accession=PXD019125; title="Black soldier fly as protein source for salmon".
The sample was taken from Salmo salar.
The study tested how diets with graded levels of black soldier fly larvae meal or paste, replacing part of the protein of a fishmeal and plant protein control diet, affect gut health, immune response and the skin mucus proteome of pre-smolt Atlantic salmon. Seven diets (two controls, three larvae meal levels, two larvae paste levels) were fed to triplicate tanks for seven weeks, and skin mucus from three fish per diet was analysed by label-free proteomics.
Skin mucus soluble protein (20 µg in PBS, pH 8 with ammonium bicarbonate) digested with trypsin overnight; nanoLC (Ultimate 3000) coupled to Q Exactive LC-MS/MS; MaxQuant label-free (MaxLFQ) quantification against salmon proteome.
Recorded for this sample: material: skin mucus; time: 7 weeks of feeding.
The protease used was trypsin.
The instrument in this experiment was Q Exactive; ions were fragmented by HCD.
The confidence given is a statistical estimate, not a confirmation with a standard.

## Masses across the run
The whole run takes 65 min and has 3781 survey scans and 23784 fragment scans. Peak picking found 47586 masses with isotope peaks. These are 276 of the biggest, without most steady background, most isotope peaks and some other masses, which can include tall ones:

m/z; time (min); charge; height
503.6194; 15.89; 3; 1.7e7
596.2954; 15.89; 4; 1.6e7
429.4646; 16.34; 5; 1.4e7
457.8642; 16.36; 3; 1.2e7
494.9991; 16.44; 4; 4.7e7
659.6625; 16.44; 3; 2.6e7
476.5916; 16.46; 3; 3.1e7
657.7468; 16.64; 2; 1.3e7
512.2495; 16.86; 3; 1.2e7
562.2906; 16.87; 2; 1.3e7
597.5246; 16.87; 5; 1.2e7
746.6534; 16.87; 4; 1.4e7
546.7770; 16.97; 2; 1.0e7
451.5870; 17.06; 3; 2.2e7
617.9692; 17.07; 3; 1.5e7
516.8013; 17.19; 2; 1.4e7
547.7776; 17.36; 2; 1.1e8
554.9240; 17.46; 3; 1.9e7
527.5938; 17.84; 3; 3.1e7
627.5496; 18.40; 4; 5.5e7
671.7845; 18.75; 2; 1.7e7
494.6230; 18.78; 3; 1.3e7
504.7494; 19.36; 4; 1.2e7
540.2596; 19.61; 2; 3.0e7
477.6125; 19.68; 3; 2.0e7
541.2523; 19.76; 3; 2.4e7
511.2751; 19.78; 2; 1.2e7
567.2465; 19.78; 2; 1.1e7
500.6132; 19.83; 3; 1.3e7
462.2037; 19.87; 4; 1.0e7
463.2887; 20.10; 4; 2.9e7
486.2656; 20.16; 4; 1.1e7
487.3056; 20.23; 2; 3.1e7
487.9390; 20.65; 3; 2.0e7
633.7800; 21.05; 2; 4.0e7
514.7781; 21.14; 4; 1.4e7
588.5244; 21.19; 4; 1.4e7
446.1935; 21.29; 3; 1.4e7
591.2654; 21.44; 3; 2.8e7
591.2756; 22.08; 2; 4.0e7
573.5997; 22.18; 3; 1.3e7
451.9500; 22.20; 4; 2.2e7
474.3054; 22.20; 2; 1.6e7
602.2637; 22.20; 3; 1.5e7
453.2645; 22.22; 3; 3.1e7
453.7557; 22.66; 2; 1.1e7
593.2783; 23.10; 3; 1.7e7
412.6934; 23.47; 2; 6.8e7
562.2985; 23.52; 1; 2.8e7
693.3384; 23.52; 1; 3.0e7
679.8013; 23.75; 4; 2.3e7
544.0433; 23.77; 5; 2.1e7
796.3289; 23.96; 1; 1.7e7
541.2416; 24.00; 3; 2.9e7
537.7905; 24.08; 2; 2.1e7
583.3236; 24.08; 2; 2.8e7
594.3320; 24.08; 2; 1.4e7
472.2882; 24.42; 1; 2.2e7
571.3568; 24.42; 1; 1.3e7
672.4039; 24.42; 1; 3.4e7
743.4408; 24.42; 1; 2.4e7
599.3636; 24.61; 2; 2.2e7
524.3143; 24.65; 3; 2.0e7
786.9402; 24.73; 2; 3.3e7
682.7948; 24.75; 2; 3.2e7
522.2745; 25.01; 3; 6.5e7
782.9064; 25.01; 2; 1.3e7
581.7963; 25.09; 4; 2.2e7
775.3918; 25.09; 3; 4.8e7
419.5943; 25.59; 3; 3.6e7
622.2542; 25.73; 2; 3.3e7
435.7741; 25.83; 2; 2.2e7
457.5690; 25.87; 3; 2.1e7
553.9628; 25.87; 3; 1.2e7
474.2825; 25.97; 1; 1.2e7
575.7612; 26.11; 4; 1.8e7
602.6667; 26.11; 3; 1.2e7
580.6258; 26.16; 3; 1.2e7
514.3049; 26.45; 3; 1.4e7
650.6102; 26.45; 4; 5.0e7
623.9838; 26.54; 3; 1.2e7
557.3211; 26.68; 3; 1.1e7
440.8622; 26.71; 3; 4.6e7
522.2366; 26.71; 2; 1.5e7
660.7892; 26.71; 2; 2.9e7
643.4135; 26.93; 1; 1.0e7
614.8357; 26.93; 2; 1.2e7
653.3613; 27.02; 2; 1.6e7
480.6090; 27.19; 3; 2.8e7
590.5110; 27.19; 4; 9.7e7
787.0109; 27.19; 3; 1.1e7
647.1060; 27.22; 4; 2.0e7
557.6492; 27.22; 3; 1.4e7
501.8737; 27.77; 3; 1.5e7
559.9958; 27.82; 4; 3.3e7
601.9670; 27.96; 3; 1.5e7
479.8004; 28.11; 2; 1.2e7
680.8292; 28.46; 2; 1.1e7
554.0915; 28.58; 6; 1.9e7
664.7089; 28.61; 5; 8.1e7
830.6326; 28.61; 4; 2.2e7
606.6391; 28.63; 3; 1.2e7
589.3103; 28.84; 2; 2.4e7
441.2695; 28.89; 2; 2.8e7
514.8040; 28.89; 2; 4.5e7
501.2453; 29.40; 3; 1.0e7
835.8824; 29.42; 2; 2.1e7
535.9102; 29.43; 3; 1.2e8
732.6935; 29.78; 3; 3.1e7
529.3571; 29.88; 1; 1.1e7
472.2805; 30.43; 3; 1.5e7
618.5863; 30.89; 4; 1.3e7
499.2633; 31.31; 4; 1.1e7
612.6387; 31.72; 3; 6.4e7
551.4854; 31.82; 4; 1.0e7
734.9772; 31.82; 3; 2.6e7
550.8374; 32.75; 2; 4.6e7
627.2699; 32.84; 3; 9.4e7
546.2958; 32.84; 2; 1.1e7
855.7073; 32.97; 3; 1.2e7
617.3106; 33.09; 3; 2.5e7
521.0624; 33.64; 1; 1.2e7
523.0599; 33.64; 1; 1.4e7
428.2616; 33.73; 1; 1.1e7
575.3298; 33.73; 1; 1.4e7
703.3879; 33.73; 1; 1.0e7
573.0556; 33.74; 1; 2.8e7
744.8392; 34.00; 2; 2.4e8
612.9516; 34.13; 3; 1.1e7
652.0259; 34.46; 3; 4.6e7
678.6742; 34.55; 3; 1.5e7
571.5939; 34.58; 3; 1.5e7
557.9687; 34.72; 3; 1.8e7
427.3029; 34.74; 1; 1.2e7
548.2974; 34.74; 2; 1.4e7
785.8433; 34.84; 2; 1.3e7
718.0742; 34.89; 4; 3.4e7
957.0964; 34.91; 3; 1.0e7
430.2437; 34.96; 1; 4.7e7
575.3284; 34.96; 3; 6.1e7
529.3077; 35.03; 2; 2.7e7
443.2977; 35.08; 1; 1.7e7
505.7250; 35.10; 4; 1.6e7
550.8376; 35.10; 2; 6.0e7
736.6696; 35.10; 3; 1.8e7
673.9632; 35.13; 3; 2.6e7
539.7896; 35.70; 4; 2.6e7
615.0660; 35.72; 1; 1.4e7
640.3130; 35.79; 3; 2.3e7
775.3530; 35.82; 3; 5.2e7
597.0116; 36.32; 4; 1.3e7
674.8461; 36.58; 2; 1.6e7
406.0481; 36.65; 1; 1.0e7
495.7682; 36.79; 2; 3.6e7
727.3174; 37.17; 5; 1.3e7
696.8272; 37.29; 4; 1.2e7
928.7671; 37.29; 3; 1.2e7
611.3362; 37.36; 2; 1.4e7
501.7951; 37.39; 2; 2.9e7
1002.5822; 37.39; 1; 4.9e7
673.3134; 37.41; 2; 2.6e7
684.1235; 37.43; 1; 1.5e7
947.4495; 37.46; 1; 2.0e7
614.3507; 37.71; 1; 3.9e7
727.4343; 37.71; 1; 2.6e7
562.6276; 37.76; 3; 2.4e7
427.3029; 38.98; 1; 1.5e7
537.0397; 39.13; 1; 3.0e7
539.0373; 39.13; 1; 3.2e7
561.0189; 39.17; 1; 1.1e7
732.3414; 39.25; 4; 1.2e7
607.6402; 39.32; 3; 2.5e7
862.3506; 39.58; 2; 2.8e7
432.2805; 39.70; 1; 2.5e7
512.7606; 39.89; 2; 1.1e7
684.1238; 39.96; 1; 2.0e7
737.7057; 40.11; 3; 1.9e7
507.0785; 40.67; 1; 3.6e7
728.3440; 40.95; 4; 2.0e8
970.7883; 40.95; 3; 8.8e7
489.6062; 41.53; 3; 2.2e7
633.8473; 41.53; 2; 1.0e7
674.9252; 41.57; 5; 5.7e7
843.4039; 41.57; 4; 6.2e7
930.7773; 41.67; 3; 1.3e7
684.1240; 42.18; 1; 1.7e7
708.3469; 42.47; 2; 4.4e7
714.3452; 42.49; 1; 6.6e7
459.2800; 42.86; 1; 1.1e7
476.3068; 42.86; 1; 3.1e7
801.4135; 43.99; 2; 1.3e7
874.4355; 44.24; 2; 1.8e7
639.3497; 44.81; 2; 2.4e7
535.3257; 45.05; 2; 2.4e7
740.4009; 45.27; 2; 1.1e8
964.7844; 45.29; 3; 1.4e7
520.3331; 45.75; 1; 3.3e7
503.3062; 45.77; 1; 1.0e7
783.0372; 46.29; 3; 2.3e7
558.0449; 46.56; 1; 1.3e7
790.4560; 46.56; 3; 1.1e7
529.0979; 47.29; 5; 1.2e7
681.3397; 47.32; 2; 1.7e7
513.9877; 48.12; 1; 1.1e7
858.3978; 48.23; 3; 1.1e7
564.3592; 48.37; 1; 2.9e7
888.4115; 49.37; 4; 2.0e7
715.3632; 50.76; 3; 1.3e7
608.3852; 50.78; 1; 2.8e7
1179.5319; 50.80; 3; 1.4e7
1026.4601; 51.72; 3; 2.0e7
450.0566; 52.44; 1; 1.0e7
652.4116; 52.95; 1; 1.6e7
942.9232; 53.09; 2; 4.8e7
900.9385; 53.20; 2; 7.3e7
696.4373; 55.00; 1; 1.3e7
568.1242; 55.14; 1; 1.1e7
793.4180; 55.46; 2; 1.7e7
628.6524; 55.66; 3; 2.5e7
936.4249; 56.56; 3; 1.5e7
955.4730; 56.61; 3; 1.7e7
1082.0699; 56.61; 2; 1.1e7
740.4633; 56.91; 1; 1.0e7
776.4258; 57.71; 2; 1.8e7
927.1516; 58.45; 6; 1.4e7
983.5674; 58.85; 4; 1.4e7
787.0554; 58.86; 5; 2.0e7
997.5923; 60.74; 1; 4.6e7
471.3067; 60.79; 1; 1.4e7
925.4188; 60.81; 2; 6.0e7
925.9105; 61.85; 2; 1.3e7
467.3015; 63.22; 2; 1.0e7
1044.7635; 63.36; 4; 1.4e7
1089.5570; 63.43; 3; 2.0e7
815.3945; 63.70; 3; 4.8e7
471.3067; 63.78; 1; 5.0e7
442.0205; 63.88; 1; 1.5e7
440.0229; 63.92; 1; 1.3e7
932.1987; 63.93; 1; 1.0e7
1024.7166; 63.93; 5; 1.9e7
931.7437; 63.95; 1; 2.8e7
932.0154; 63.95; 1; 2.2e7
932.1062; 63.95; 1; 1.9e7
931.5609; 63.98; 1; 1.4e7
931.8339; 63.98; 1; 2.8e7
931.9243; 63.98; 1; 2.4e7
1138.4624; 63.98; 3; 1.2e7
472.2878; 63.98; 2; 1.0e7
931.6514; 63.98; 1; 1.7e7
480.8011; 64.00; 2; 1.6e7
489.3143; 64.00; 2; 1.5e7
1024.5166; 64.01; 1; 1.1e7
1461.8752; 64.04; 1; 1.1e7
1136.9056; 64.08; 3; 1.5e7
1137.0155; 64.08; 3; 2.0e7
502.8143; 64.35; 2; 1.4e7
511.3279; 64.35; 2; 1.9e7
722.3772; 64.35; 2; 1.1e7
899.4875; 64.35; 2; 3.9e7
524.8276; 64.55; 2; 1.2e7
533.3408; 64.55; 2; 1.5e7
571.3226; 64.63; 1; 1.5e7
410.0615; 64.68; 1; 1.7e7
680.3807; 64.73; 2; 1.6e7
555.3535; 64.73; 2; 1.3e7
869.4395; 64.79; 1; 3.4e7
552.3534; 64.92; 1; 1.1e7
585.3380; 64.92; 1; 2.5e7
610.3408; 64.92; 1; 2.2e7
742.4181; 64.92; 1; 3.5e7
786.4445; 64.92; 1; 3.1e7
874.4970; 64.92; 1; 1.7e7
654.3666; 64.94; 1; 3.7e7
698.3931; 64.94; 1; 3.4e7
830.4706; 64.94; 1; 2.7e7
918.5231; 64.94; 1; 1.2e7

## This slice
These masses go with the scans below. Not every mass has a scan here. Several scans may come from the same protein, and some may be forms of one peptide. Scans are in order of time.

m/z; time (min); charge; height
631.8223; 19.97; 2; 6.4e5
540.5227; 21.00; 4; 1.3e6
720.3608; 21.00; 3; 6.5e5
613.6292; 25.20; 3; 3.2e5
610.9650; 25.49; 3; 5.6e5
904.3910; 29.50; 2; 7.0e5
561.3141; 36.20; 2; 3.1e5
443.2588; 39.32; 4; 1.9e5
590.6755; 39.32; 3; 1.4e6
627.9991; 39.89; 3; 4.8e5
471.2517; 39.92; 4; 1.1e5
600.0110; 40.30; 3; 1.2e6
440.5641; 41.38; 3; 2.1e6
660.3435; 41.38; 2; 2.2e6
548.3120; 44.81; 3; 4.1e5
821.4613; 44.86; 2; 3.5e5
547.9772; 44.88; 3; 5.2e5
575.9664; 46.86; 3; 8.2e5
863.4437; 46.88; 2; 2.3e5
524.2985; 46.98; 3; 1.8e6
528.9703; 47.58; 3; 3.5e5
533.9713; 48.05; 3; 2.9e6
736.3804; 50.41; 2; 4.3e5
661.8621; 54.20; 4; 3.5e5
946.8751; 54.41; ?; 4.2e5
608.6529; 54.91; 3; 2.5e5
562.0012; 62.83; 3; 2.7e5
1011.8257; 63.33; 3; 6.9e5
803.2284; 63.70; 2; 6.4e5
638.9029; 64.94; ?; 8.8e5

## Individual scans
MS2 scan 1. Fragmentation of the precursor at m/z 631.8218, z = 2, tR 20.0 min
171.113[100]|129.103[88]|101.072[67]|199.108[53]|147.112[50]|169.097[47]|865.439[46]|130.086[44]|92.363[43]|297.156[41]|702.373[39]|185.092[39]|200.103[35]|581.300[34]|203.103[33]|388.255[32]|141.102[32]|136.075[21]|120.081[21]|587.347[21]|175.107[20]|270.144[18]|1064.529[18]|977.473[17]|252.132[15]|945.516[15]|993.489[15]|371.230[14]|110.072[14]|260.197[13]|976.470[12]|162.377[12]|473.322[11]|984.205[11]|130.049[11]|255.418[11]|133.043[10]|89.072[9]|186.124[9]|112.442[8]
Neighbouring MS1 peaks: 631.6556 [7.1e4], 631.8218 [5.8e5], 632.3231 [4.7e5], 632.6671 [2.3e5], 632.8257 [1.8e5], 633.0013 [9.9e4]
Annotation: 147.11 y1; 260.20 y2; 388.26 y3; 587.35 y5; 702.37 y6; 865.44 y7; 993.49 y8; 1064.53 y9; 581.30 y10 2+; 199.11 b2; 270.14 b3; 129.10 y1-H2O; 130.09 y1-NH3; 371.23 y3-NH3; 976.47 y8-NH3; 252.13 b3-H2O; 171.11 a2; 141.10 internal PA-CO; 169.10 internal PA; 200.10 internal AQ; 297.16 internal PAQ; 101.07 immonium Q; 136.08 immonium Y
Candidate: TPAQYDAQQLK
Confidence: 99%

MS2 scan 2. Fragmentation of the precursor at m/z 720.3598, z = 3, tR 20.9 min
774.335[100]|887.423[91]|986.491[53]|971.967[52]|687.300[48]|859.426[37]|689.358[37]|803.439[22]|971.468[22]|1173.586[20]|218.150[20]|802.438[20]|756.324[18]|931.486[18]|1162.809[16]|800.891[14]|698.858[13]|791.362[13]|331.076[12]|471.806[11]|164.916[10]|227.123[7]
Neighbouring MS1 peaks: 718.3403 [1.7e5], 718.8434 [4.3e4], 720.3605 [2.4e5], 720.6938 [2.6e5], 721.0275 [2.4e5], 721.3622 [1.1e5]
Annotation: 218.15 y2; 689.36 y6; 802.44 y7; 931.49 y8; 1173.59 y10; 687.30 b6; 774.34 b7; 887.42 b8; 986.49 b9; 971.47 b17 2+; 756.32 b7-H2O; 859.43 a8
Candidate: ATRNEDSIVNQELAERDAK
Confidence: 90%

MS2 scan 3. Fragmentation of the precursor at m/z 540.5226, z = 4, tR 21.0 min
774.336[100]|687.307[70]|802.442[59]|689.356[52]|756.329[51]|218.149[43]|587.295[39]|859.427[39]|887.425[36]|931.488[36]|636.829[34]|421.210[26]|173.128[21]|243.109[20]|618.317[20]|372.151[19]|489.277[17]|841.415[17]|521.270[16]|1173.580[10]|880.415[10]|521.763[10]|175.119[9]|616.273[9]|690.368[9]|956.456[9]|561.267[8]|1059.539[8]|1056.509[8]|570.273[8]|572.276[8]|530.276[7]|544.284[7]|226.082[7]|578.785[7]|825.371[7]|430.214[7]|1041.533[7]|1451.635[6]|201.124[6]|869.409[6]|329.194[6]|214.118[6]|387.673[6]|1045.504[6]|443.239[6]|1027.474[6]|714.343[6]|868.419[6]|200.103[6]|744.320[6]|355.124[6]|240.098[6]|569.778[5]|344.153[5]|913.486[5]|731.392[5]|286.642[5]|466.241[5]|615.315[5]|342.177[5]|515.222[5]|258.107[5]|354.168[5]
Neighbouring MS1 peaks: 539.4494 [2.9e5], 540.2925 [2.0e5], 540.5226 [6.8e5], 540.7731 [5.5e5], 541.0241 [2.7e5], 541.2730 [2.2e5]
Same neutral mass as scan 2, at another charge and at about the same time. The peaks in common include that scan's b6, b7, b8, y2, y6, y7, y8 and y10.
Annotation: 218.15 y2; 489.28 y4; 618.32 y5; 689.36 y6; 802.44 y7; 931.49 y8; 466.24 y8 2+; 1059.54 y9; 530.28 y9 2+; 1173.58 y10; 587.30 y10 2+; 636.83 y11 2+; 329.19 b3; 443.24 b4; 572.28 b5; 286.64 b5 2+; 687.31 b6; 344.15 b6 2+; 774.34 b7; 387.67 b7 2+; 887.43 b8; 201.12 y2-NH3; 913.49 y8-H2O; 1041.53 y9-H2O; 521.27 y9-H2O 2+; 521.76 y9-NH3 2+; 578.79 y10-NH3 2+; 756.33 b7-H2O; 869.41 b8-H2O; 544.28 a5; 859.43 a8; 214.12 internal VN; 240.10 internal QE-H2O; 243.11 internal NQ; 258.11 internal QE; 342.18 internal VNQ; 372.15 internal NQE; 515.22 internal RNED
Candidate: ATRNEDSIVNQELAERDAK
Confidence: 99%

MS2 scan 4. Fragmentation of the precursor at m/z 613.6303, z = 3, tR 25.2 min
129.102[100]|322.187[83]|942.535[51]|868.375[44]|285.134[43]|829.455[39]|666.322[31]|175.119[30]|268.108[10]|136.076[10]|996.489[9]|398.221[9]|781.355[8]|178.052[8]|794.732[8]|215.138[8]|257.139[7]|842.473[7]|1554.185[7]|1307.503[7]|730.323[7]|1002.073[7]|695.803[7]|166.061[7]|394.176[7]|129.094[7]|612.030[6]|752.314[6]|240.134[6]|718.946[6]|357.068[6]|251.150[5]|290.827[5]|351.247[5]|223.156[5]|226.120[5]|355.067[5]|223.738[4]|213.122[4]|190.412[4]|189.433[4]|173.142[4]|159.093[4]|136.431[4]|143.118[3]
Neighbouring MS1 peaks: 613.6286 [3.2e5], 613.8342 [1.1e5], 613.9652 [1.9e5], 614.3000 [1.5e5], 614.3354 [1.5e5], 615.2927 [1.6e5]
Annotation: 175.12 y1; 322.19 y2; 666.32 y6; 781.36 y7; 868.38 y8; 996.49 y9; 730.32 b6; 240.13 b2-H2O
Candidate: KELEDDIKSDTGADFR
Confidence: 90%

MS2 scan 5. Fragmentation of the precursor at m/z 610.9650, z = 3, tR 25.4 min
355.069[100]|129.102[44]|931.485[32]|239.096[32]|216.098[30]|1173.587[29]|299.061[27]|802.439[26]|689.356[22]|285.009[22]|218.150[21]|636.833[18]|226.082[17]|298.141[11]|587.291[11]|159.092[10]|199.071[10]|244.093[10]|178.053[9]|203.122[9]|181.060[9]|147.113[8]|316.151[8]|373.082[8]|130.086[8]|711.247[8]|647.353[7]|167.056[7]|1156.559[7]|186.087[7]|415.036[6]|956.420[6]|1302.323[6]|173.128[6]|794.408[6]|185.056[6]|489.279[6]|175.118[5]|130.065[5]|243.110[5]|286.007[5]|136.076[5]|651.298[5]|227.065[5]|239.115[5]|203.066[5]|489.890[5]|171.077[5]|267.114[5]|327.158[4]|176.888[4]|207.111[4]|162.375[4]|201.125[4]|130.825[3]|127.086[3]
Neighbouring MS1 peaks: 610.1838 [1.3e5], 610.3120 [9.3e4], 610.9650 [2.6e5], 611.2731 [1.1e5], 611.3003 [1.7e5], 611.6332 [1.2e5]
Relative to scan 2, this peptide measures about 328.18 Da lighter. The peaks in common include scan 2's y2, y6, y7, y8 and y10.
Annotation: 147.11 y1; 218.15 y2; 489.28 y4; 689.36 y6; 802.44 y7; 931.49 y8; 1173.59 y10; 587.29 y10 2+; 636.83 y11 2+; 794.41 y14 2+; 244.09 b2; 129.10 y1-H2O; 130.09 y1-NH3; 201.13 y2-NH3; 316.15 y3-NH3; 1156.56 y10-NH3; 226.08 b2-H2O; 227.07 b2-NH3; 216.10 a2
Candidate: NEDSIVNQELAERDAK
Confidence: 99%

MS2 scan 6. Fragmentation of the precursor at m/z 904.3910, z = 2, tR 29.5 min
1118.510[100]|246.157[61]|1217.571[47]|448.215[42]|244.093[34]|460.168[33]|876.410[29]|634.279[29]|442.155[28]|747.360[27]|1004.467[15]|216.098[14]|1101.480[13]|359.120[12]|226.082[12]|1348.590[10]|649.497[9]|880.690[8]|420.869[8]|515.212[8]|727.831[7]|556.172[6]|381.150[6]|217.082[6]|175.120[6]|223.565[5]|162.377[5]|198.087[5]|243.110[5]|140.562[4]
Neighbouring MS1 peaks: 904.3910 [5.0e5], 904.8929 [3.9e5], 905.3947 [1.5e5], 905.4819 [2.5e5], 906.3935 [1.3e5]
Annotation: 175.12 y1; 246.16 y2; 448.22 y4; 634.28 y6; 747.36 y7; 876.41 y8; 1004.47 y9; 1118.51 y10; 1217.57 y11; 244.09 b2; 359.12 b3; 460.17 b4; 1101.48 y10-NH3; 226.08 b2-H2O; 442.16 b4-H2O; 216.10 a2; 217.08 internal DT; 243.11 internal NQ
Candidate: NEDTMVNQELADSDAR
Confidence: 99%

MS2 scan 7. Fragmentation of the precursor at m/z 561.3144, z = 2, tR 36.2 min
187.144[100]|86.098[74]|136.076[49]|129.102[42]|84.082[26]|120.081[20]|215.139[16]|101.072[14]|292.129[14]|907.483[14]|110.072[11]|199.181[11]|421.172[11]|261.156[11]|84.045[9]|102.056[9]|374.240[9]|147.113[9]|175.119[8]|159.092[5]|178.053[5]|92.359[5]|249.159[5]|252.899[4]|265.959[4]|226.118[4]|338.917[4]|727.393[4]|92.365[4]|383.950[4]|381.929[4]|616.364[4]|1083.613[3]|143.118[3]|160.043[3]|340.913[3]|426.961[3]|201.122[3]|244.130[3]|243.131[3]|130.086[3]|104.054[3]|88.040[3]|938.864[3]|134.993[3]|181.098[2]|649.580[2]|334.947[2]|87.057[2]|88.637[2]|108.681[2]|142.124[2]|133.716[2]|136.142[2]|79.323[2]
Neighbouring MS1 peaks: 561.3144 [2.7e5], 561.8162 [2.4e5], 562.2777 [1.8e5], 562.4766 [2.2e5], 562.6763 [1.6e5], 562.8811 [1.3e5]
Annotation: 147.11 y1; 261.16 y2; 374.24 y3; 616.36 y5; 907.48 y7; 215.14 b2; 129.10 y1-H2O; 130.09 y1-NH3; 244.13 y2-NH3; 727.39 y6-NH3; 187.14 a2; 292.13 internal YQ; 421.17 internal YQE; 84.05 immonium E-H2O; 84.08 immonium K-NH3; 86.10 immonium L/I; 87.06 immonium N; 101.07 immonium Q; 102.06 immonium E; 136.08 immonium Y
Candidate: TLYQEILNK
Confidence: 99%

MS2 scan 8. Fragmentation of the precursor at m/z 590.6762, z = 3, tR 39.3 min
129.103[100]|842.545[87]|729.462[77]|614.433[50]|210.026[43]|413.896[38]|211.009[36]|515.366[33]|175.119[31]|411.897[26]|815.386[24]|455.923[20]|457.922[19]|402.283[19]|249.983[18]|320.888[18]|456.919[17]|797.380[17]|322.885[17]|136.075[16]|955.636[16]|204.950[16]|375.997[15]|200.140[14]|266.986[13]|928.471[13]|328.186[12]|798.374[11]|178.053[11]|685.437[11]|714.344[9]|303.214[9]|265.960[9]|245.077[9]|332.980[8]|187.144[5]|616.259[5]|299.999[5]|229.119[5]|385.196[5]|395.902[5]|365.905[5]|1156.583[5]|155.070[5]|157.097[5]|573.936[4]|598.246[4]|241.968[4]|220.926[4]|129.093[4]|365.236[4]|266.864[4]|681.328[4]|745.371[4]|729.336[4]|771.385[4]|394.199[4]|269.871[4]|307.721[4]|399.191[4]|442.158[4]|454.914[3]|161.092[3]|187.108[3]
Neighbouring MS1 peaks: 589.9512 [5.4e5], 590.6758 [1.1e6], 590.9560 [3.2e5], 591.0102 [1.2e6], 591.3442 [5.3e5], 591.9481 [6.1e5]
Annotation: 175.12 y1; 303.21 y2; 402.28 y3; 515.37 y4; 614.43 y5; 307.72 y5 2+; 729.46 y6; 365.24 y6 2+; 842.55 y7; 955.64 y8; 200.14 b2; 714.34 b7; 815.39 b8; 928.47 b9; 1156.58 b11; 797.38 b8-H2O; 399.19 b8-H2O 2+; 129.10 internal GV-CO; 157.10 internal GV; 229.12 internal ID; 245.08 internal DE; 328.19 internal IDV
Candidate: AKGVDENTIIDVLVKR
Confidence: 99%

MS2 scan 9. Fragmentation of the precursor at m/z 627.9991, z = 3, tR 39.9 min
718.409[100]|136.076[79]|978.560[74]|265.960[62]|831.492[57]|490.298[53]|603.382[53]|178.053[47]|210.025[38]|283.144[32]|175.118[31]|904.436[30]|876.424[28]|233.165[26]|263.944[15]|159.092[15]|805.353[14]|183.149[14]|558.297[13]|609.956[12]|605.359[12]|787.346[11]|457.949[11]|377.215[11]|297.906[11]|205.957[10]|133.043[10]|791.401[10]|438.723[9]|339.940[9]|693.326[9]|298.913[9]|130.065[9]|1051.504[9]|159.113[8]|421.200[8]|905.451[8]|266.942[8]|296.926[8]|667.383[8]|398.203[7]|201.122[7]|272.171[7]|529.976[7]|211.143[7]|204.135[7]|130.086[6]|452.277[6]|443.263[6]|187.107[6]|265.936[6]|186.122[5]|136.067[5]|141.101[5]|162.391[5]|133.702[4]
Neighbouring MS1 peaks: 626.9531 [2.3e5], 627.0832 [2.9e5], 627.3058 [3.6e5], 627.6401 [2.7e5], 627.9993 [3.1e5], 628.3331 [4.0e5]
Annotation: 175.12 y1; 377.22 y3; 490.30 y4; 603.38 y5; 718.41 y6; 831.49 y7; 978.56 y8; 558.30 b5; 805.35 b7; 904.44 b8; 1051.50 b9; 787.35 b7-H2O; 159.11 internal SV-CO; 186.12 internal KG; 187.11 internal SV; 133.04 immonium C(cam)
Candidate: RKGTDC(+57.02)SVFIDILTTR
Confidence: 99%

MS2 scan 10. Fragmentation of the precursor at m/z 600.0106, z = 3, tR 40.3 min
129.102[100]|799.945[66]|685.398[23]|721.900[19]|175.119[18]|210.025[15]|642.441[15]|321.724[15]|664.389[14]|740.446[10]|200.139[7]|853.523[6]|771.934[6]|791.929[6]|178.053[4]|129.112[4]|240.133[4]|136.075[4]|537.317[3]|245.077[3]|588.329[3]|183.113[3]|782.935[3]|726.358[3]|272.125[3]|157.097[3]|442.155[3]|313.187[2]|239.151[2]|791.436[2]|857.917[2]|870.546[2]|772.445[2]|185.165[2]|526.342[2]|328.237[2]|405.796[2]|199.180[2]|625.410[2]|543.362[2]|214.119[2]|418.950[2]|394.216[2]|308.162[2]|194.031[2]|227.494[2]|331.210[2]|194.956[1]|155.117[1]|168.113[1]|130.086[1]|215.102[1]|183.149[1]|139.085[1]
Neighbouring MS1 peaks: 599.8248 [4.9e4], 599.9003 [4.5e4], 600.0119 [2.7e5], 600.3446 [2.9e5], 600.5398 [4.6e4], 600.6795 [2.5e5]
Annotation: 175.12 y1; 642.44 y5; 321.72 y5 2+; 870.55 y7; 664.39 y11 2+; 721.90 y12 2+; 799.95 y14 2+; 200.14 b2; 526.34 y4-NH3; 625.41 y5-NH3; 740.45 y6-NH3; 853.52 y7-NH3; 791.44 y14-NH3 2+; 183.11 b2-NH3; 239.15 b3-H2O; 240.13 b3-NH3; 129.10 internal GV-CO; 157.10 internal GV; 215.10 internal VD; 245.08 internal DE; 272.13 internal GVD; 129.11 immonium R
Candidate: AKGVDENTIIDVLVRR
Confidence: 90%

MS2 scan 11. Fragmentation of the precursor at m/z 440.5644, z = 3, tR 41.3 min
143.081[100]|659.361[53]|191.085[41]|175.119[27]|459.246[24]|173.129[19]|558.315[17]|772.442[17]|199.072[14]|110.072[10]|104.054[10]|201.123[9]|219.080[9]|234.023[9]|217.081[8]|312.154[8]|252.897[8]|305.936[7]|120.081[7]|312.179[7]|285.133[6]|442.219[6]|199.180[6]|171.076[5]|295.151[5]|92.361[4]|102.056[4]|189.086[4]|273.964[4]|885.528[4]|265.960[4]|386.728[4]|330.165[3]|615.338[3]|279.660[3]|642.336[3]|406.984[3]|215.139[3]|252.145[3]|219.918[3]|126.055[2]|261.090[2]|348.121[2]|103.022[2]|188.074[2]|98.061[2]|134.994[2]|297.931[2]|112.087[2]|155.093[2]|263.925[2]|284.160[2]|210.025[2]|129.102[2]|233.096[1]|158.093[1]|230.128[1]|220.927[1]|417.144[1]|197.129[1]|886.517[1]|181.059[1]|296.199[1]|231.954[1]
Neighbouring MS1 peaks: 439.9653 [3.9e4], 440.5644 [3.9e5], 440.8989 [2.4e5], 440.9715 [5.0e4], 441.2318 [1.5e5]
Annotation: 175.12 y1; 312.18 y2; 459.25 y3; 230.13 y3 2+; 558.32 y4; 279.66 y4 2+; 659.36 y5; 772.44 y6; 386.73 y6 2+; 885.53 y7; 219.08 b2; 348.12 b3; 158.09 y1-NH3; 295.15 y2-NH3; 442.22 y3-NH3; 642.34 y5-NH3; 417.14 b4-H2O; 191.09 a2; 173.13 internal SL-CO; 189.09 internal ES-CO; 197.13 internal IT-H2O; 199.07 internal ES-H2O; 201.12 internal SL; 215.14 internal IT; 217.08 internal ES; 233.10 internal ME-CO; 261.09 internal ME; 285.13 internal FH; 312.15 internal ESL-H2O; 330.17 internal ESL; 102.06 immonium E; 104.05 immonium M; 110.07 immonium H; 112.09 immonium R-NH3; 120.08 immonium F
Candidate: SMESLITVFHR
Confidence: 99%

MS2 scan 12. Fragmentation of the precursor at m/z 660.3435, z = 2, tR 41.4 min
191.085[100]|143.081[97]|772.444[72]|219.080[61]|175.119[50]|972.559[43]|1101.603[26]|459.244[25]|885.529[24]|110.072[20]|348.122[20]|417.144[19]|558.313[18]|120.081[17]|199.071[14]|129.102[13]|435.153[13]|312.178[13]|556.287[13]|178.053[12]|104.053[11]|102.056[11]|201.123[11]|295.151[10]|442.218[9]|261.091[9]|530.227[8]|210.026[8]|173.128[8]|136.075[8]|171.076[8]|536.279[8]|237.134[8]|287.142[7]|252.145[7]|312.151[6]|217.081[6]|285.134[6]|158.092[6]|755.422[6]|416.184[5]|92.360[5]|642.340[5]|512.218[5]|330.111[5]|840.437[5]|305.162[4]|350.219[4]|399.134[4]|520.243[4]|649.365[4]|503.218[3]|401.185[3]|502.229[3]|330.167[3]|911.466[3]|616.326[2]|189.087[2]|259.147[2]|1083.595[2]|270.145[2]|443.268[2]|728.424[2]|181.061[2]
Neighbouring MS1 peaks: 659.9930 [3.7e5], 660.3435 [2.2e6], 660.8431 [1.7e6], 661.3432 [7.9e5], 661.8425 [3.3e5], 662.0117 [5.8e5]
Same neutral mass as scan 11, in a different charge state and at about the same time. Shared peaks include that scan's b2, b3, y1, y2, y3, y4, y6 and y7.
Annotation: 175.12 y1; 312.18 y2; 459.24 y3; 558.31 y4; 772.44 y6; 885.53 y7; 443.27 y7 2+; 972.56 y8; 1101.60 y9; 219.08 b2; 348.12 b3; 435.15 b4; 158.09 y1-NH3; 295.15 y2-NH3; 442.22 y3-NH3; 642.34 y5-NH3; 755.42 y6-NH3; 1083.60 y9-H2O; 330.11 b3-H2O; 417.14 b4-H2O; 530.23 b5-H2O; 191.09 a2; 173.13 internal SL-CO; 189.09 internal ES-CO; 199.07 internal ES-H2O; 201.12 internal SL; 217.08 internal ES; 261.09 internal ME; 285.13 internal FH; 330.17 internal ESL; 102.06 immonium E; 104.05 immonium M; 110.07 immonium H; 120.08 immonium F
Candidate: SMESLITVFHR
Confidence: 99%

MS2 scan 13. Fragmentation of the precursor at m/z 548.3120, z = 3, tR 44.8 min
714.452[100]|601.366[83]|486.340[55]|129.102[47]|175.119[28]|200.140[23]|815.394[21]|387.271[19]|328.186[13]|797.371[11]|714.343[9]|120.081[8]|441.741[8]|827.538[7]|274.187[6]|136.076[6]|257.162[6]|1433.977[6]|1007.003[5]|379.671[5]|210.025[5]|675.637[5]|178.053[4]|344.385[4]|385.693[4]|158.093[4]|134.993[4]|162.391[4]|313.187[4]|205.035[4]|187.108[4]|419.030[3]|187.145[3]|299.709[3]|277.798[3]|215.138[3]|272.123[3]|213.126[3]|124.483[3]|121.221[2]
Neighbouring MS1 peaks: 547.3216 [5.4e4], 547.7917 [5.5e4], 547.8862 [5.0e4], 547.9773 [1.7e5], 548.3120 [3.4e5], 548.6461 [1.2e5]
Annotation: 175.12 y1; 274.19 y2; 387.27 y3; 486.34 y4; 601.37 y5; 714.45 y6; 827.54 y7; 200.14 b2; 257.16 b3; 714.34 b7; 815.39 b8; 158.09 y1-NH3; 120.08 b3-H2O 2+; 187.15 internal TI-CO; 215.14 internal TI; 272.12 internal GVD; 328.19 internal IDV
Candidate: AKGVDENTIIDVLVR as its M+1 isotope
Confidence: 99%

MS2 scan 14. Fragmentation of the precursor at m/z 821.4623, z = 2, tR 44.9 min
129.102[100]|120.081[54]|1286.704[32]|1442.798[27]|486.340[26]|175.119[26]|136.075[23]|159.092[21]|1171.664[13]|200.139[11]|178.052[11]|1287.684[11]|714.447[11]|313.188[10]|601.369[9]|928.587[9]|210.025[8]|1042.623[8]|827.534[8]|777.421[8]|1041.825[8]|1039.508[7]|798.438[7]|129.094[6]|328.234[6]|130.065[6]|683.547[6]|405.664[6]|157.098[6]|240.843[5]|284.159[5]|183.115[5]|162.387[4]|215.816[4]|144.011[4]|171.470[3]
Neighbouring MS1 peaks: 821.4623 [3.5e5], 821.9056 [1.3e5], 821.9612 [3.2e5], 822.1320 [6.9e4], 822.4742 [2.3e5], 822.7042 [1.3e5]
Relative to scan 10, this peptide measures about 156.10 Da lighter. The peaks in common include that scan's b2 and y1. Shifted by that mass: scan 10's y5 to 486.34 (y4 here), y7 to 714.45 (y6 here).
Annotation: 175.12 y1; 486.34 y4; 601.37 y5; 714.45 y6; 827.53 y7; 928.59 y8; 1042.62 y9; 1171.66 y10; 1286.70 y11; 1442.80 y13; 200.14 b2; 777.42 y14-NH3 2+; 183.12 b2-NH3
Candidate: AKGVDENTIIDVLVR
Confidence: 99%

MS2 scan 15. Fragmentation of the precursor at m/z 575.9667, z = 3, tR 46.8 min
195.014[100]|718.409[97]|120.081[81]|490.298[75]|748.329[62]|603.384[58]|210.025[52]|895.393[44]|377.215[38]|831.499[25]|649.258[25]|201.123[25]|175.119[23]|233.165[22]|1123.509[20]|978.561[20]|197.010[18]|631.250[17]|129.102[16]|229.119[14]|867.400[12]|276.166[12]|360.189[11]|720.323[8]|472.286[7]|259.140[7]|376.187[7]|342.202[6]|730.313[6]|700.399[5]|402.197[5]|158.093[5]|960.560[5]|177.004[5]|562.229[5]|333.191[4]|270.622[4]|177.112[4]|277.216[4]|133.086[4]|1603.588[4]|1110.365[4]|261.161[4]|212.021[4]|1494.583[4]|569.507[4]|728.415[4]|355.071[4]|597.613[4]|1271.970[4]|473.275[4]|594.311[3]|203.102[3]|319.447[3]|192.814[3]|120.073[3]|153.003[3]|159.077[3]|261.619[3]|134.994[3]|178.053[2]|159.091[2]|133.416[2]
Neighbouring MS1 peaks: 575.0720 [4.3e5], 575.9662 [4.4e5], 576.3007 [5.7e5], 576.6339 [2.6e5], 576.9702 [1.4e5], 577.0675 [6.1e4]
Compared with scan 9, the neutral mass is about 156.10 Da lighter. Shared peaks include that scan's y1, y3, y4, y5, y6, y7 and y8. Moved by the same mass: that scan's b5 to 402.20 (b4 here), b7 to 649.26 (b6 here), b8 to 748.33 (b7 here), b9 to 895.39 (b8 here).
Annotation: 175.12 y1; 276.17 y2; 377.22 y3; 490.30 y4; 603.38 y5; 718.41 y6; 831.50 y7; 978.56 y8; 402.20 b4; 562.23 b5; 649.26 b6; 748.33 b7; 895.39 b8; 1123.51 b10; 158.09 y1-NH3; 259.14 y2-NH3; 360.19 y3-NH3; 472.29 y4-H2O; 473.28 y4-NH3; 700.40 y6-H2O; 631.25 b6-H2O; 730.31 b7-H2O; 867.40 a8; 159.08 internal GT; 201.12 internal ID-CO; 203.10 internal TT; 229.12 internal ID; 233.17 internal FI-CO; 261.16 internal FI; 342.20 internal IDI; 376.19 internal FID; 120.08 immonium F
Candidate: KGTDC(+57.02)SVFIDILTTR
Confidence: 99%

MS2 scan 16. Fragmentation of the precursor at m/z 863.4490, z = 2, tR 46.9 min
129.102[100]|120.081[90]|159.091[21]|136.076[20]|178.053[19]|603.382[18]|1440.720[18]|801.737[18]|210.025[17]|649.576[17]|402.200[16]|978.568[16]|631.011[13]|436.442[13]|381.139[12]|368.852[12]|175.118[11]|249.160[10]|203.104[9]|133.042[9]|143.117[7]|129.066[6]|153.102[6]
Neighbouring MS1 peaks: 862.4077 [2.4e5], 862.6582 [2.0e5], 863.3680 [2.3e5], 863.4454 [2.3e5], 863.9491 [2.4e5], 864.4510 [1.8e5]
The same neutral mass as scan 15, in a different charge state and at about the same time. The peaks in common include that scan's b4, y1, y5 and y8.
Annotation: 175.12 y1; 603.38 y5; 978.57 y8; 402.20 b4; 120.08 immonium F; 133.04 immonium C(cam)
Candidate: KGTDC(+57.02)SVFIDILTTR
Confidence: 90%

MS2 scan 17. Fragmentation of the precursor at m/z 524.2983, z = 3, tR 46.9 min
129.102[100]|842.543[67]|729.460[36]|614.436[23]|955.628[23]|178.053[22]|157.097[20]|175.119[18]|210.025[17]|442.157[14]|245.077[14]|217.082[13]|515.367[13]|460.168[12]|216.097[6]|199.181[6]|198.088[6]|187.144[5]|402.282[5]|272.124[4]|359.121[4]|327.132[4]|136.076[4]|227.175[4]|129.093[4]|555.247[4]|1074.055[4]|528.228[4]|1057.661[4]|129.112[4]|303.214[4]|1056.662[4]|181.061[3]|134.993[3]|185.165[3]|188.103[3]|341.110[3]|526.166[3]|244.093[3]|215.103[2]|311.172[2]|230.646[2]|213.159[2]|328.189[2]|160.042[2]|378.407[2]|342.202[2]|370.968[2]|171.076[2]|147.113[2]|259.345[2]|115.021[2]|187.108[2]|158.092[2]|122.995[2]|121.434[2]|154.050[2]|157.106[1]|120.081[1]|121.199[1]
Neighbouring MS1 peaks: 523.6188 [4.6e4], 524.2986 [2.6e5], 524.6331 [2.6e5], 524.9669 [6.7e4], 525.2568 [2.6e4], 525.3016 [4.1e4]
Compared with scan 8, the neutral mass is about 199.13 Da lighter. The peaks in common include that scan's y1, y2, y3, y4, y5, y6, y7 and y8.
Annotation: 175.12 y1; 303.21 y2; 402.28 y3; 515.37 y4; 614.44 y5; 729.46 y6; 842.54 y7; 955.63 y8; 1056.66 y9; 157.10 b2; 272.12 b3; 157.11 y1-H2O; 158.09 y1-NH3; 129.10 a2; 185.17 internal VL-CO; 187.11 internal VD-CO; 188.10 internal NT-CO; 198.09 internal NT-H2O; 199.18 internal II-CO; 213.16 internal VL; 215.10 internal VD; 216.10 internal NT; 217.08 internal DE-CO; 227.18 internal II; 244.09 internal EN; 245.08 internal DE; 341.11 internal DEN-H2O; 342.20 internal IID; 359.12 internal DEN; 460.17 internal DENT; 129.11 immonium R; 1057.66 y9 isotope
Candidate: GVDENTIIDVLVKR
Confidence: 99%

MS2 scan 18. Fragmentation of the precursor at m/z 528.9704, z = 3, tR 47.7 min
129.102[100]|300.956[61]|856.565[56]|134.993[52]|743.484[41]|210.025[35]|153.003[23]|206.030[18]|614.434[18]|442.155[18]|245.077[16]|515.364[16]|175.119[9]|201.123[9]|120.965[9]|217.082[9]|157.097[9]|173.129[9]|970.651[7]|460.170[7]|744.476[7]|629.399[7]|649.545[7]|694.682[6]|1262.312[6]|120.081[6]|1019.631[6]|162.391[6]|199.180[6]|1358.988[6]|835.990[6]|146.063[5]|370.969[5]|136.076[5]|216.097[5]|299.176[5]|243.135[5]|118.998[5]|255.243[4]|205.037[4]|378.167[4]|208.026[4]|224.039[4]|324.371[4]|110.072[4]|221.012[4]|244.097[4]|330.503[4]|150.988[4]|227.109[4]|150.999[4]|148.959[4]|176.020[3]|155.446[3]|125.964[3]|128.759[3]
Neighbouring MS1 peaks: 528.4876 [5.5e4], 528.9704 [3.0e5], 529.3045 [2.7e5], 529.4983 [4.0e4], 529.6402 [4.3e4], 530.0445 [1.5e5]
Annotation: 175.12 y1; 515.36 y4; 614.43 y5; 743.48 y6; 856.57 y7; 157.10 b2; 129.10 a2; 460.17 internal DENT
Candidate: GVDENTIIEVLVKR
Confidence: 90%

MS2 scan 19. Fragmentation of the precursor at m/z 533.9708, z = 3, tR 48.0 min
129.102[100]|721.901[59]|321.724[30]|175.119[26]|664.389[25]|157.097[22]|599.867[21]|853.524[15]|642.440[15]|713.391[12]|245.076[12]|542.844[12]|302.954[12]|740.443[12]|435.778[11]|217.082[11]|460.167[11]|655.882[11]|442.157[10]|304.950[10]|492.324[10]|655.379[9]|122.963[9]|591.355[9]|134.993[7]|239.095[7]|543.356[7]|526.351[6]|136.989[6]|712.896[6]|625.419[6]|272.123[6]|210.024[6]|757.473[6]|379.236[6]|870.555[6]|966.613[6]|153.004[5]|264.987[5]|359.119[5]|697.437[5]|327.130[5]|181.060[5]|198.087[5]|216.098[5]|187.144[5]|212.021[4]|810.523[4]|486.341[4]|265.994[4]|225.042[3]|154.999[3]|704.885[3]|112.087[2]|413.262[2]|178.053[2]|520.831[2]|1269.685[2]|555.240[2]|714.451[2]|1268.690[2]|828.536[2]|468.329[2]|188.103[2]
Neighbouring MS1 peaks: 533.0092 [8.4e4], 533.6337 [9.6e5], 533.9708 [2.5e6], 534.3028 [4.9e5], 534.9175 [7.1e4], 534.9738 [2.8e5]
Annotation: 175.12 y1; 642.44 y5; 321.72 y5 2+; 757.47 y6; 379.24 y6 2+; 870.56 y7; 435.78 y7 2+; 492.32 y8 2+; 542.84 y9 2+; 599.87 y10 2+; 664.39 y11 2+; 721.90 y12 2+; 157.10 b2; 272.12 b3; 1268.69 b12; 712.90 b13 2+; 413.26 y3-NH3; 526.35 y4-NH3; 625.42 y5-NH3; 740.44 y6-NH3; 853.52 y7-NH3; 966.61 y8-NH3; 591.36 y10-NH3 2+; 655.38 y11-H2O 2+; 655.88 y11-NH3 2+; 713.39 y12-NH3 2+; 129.10 a2; 188.10 internal NT-CO; 198.09 internal NT-H2O; 216.10 internal NT; 217.08 internal DE-CO; 245.08 internal DE; 359.12 internal DEN; 460.17 internal DENT; 468.33 internal VLVR; 112.09 immonium R-NH3; 1269.69 b12 isotope
Candidate: GVDENTIIDVLVRR as its M+1 isotope
Confidence: 90%

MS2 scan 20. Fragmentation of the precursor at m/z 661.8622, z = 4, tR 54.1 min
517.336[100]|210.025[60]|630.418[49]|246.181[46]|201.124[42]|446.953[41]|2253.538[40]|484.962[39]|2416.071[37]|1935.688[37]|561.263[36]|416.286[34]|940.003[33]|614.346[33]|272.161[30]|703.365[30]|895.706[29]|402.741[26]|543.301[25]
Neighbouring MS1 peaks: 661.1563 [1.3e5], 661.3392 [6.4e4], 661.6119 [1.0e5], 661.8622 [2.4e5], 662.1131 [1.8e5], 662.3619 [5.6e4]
Annotation: 246.18 y2; 416.29 y4; 517.34 y5; 630.42 y6; 272.16 b5 2+; 614.35 b6
Candidate: VDVTKAIDLELKGDIENC(+57.02)LTAVVK as its M+1 isotope
Confidence: 90%

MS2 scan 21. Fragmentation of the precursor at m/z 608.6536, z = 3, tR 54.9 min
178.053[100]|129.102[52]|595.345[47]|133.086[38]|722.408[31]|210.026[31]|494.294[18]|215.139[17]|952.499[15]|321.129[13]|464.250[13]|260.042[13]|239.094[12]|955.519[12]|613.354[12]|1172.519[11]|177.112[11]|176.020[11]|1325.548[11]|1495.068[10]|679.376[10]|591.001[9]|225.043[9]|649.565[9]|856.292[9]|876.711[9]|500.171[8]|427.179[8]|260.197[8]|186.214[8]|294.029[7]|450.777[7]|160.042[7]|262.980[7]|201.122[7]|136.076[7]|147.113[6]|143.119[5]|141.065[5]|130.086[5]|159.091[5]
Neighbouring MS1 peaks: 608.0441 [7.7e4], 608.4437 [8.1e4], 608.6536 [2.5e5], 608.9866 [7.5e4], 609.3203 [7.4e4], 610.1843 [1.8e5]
Annotation: 147.11 y1; 260.20 y2; 494.29 y4; 722.41 y6; 952.50 y8; 613.35 b5; 129.10 y1-H2O; 130.09 y1-NH3; 177.11 b3-H2O 2+; 595.35 b5-H2O; 215.14 a2
Candidate: ELKELMQTELDSFLK
Confidence: 90%

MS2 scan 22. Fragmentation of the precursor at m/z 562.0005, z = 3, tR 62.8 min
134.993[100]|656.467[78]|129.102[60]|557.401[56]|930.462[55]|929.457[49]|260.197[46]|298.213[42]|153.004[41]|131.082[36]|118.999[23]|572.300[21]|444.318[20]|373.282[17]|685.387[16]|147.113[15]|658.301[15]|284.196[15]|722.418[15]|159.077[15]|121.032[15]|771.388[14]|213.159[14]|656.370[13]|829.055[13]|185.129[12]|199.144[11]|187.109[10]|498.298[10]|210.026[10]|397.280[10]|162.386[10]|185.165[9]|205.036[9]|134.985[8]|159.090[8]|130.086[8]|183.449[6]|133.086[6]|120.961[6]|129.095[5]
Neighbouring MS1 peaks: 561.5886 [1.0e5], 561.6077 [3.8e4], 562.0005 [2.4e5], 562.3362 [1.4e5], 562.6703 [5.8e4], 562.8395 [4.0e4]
Annotation: 147.11 y1; 260.20 y2; 373.28 y3; 444.32 y4; 557.40 y5; 656.47 y6; 159.08 b2; 572.30 b6; 685.39 b7; 929.46 b9; 656.37 b13 2+; 129.10 y1-H2O; 130.09 y1-NH3; 131.08 a2; 185.13 internal AL; 185.17 internal VL-CO; 199.14 internal VV; 213.16 internal VL; 284.20 internal VLA; 298.21 internal LAL; 397.28 internal VLAL; 930.46 b9 isotope
Candidate: SALKGDLEDVVLALLK
Confidence: 99%

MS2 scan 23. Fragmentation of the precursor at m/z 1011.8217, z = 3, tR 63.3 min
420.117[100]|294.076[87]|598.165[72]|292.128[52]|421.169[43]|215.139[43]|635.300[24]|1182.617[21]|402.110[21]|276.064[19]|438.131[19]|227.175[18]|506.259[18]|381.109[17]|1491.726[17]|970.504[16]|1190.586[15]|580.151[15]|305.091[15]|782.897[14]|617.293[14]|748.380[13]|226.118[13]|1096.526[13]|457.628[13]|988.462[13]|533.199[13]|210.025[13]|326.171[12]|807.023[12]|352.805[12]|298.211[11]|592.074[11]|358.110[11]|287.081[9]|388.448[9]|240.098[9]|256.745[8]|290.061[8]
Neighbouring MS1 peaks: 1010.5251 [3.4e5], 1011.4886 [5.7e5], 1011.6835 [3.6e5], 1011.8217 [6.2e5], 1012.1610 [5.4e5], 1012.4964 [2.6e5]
Annotation: 294.08 y2; 381.11 y3; 438.13 y4; 598.17 y5; 215.14 b2; 506.26 b4; 635.30 b5; 748.38 b6; 1491.73 b13; 276.06 y2-H2O; 420.12 y4-H2O; 580.15 y5-H2O; 1190.59 y21-H2O 2+; 617.29 b5-H2O; 227.18 internal IL; 287.08 internal C(+57.02)GS-H2O; 292.13 internal YQ; 298.21 internal LLA; 305.09 internal C(+57.02)GS; 421.17 internal YQE
Candidate: TLYQEILNKTN(+0.98)GDYEKILLALC(+57.02)GSDC(+57.02) as its M+1 isotope
Confidence: 75%
Other contenders: TLYQEILN(+0.98)KTNGDYEKILLALC(+57.02)GSDC(+57.02) as its M+1 isotope [15%]

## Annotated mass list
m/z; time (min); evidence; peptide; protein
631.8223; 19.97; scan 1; TPAQYDAQQLK; ANXA1
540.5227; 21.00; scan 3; ATRNEDSIVNQELAERDAK; a variant or close relative of ANXA1
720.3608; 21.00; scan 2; ATRNEDSIVNQELAERDAK; a variant or close relative of ANXA1
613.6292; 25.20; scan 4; KELEDDIKSDTGADFR; ANXA1
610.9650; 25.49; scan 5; NEDSIVNQELAERDAK; a variant or close relative of ANXA1
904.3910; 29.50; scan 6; NEDTMVNQELADSDAR; ANXA1
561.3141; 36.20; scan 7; TLYQEILNK; a variant or close relative of ANXA1
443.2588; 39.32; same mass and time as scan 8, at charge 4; AKGVDENTIIDVLVKR; a variant or close relative of ANXA1
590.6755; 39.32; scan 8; AKGVDENTIIDVLVKR; a variant or close relative of ANXA1
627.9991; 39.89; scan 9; RKGTDC(+57.02)SVFIDILTTR; ANXA1
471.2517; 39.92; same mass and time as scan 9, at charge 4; RKGTDC(+57.02)SVFIDILTTR; ANXA1
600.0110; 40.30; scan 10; AKGVDENTIIDVLVRR; ANXA1
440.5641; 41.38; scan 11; SMESLITVFHR; Protein S100 (A0ABM3EUX7)
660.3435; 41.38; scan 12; SMESLITVFHR; Protein S100 (A0ABM3EUX7)
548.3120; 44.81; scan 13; AKGVDENTIIDVLVR as its M+1 isotope; ANXA1
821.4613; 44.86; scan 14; AKGVDENTIIDVLVR; ANXA1
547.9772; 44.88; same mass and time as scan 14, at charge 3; AKGVDENTIIDVLVR; ANXA1
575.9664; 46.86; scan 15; KGTDC(+57.02)SVFIDILTTR; ANXA1
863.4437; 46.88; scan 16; KGTDC(+57.02)SVFIDILTTR; ANXA1
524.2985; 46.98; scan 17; GVDENTIIDVLVKR; a variant or close relative of ANXA1
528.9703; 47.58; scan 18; GVDENTIIEVLVKR; a variant or close relative of ANXA1
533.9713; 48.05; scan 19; GVDENTIIDVLVRR as its M+1 isotope; ANXA1
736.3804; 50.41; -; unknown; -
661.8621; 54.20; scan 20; VDVTKAIDLELKGDIENC(+57.02)LTAVVK as its M+1 isotope; a variant or close relative of ANXA1
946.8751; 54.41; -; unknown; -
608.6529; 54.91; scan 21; ELKELMQTELDSFLK; Protein S100 (A0ABM3EUX7)
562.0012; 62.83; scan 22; SALKGDLEDVVLALLK; ANXA1
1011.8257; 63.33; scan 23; TLYQEILNKTN(+0.98)GDYEKILLALC(+57.02)GSDC(+57.02) as its M+1 isotope (uncertain); a variant or close relative of ANXA1
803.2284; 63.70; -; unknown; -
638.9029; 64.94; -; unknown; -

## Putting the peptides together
- Scans 1, 2, 3, 4, 5, 6, 7, 8, 9, 10, 13, 14, 15, 16, 17, 18, 19, 20, 22 and 23: 17 peptides of Annexin (ANXA1, B5XCU8) or of its close relatives.
- Scans 11, 12 and 21: 2 peptides of Protein S100 (LOC106606009, A0ABM3EUX7). These scans cover residues 8-18 and 33-47 of its 101 residues.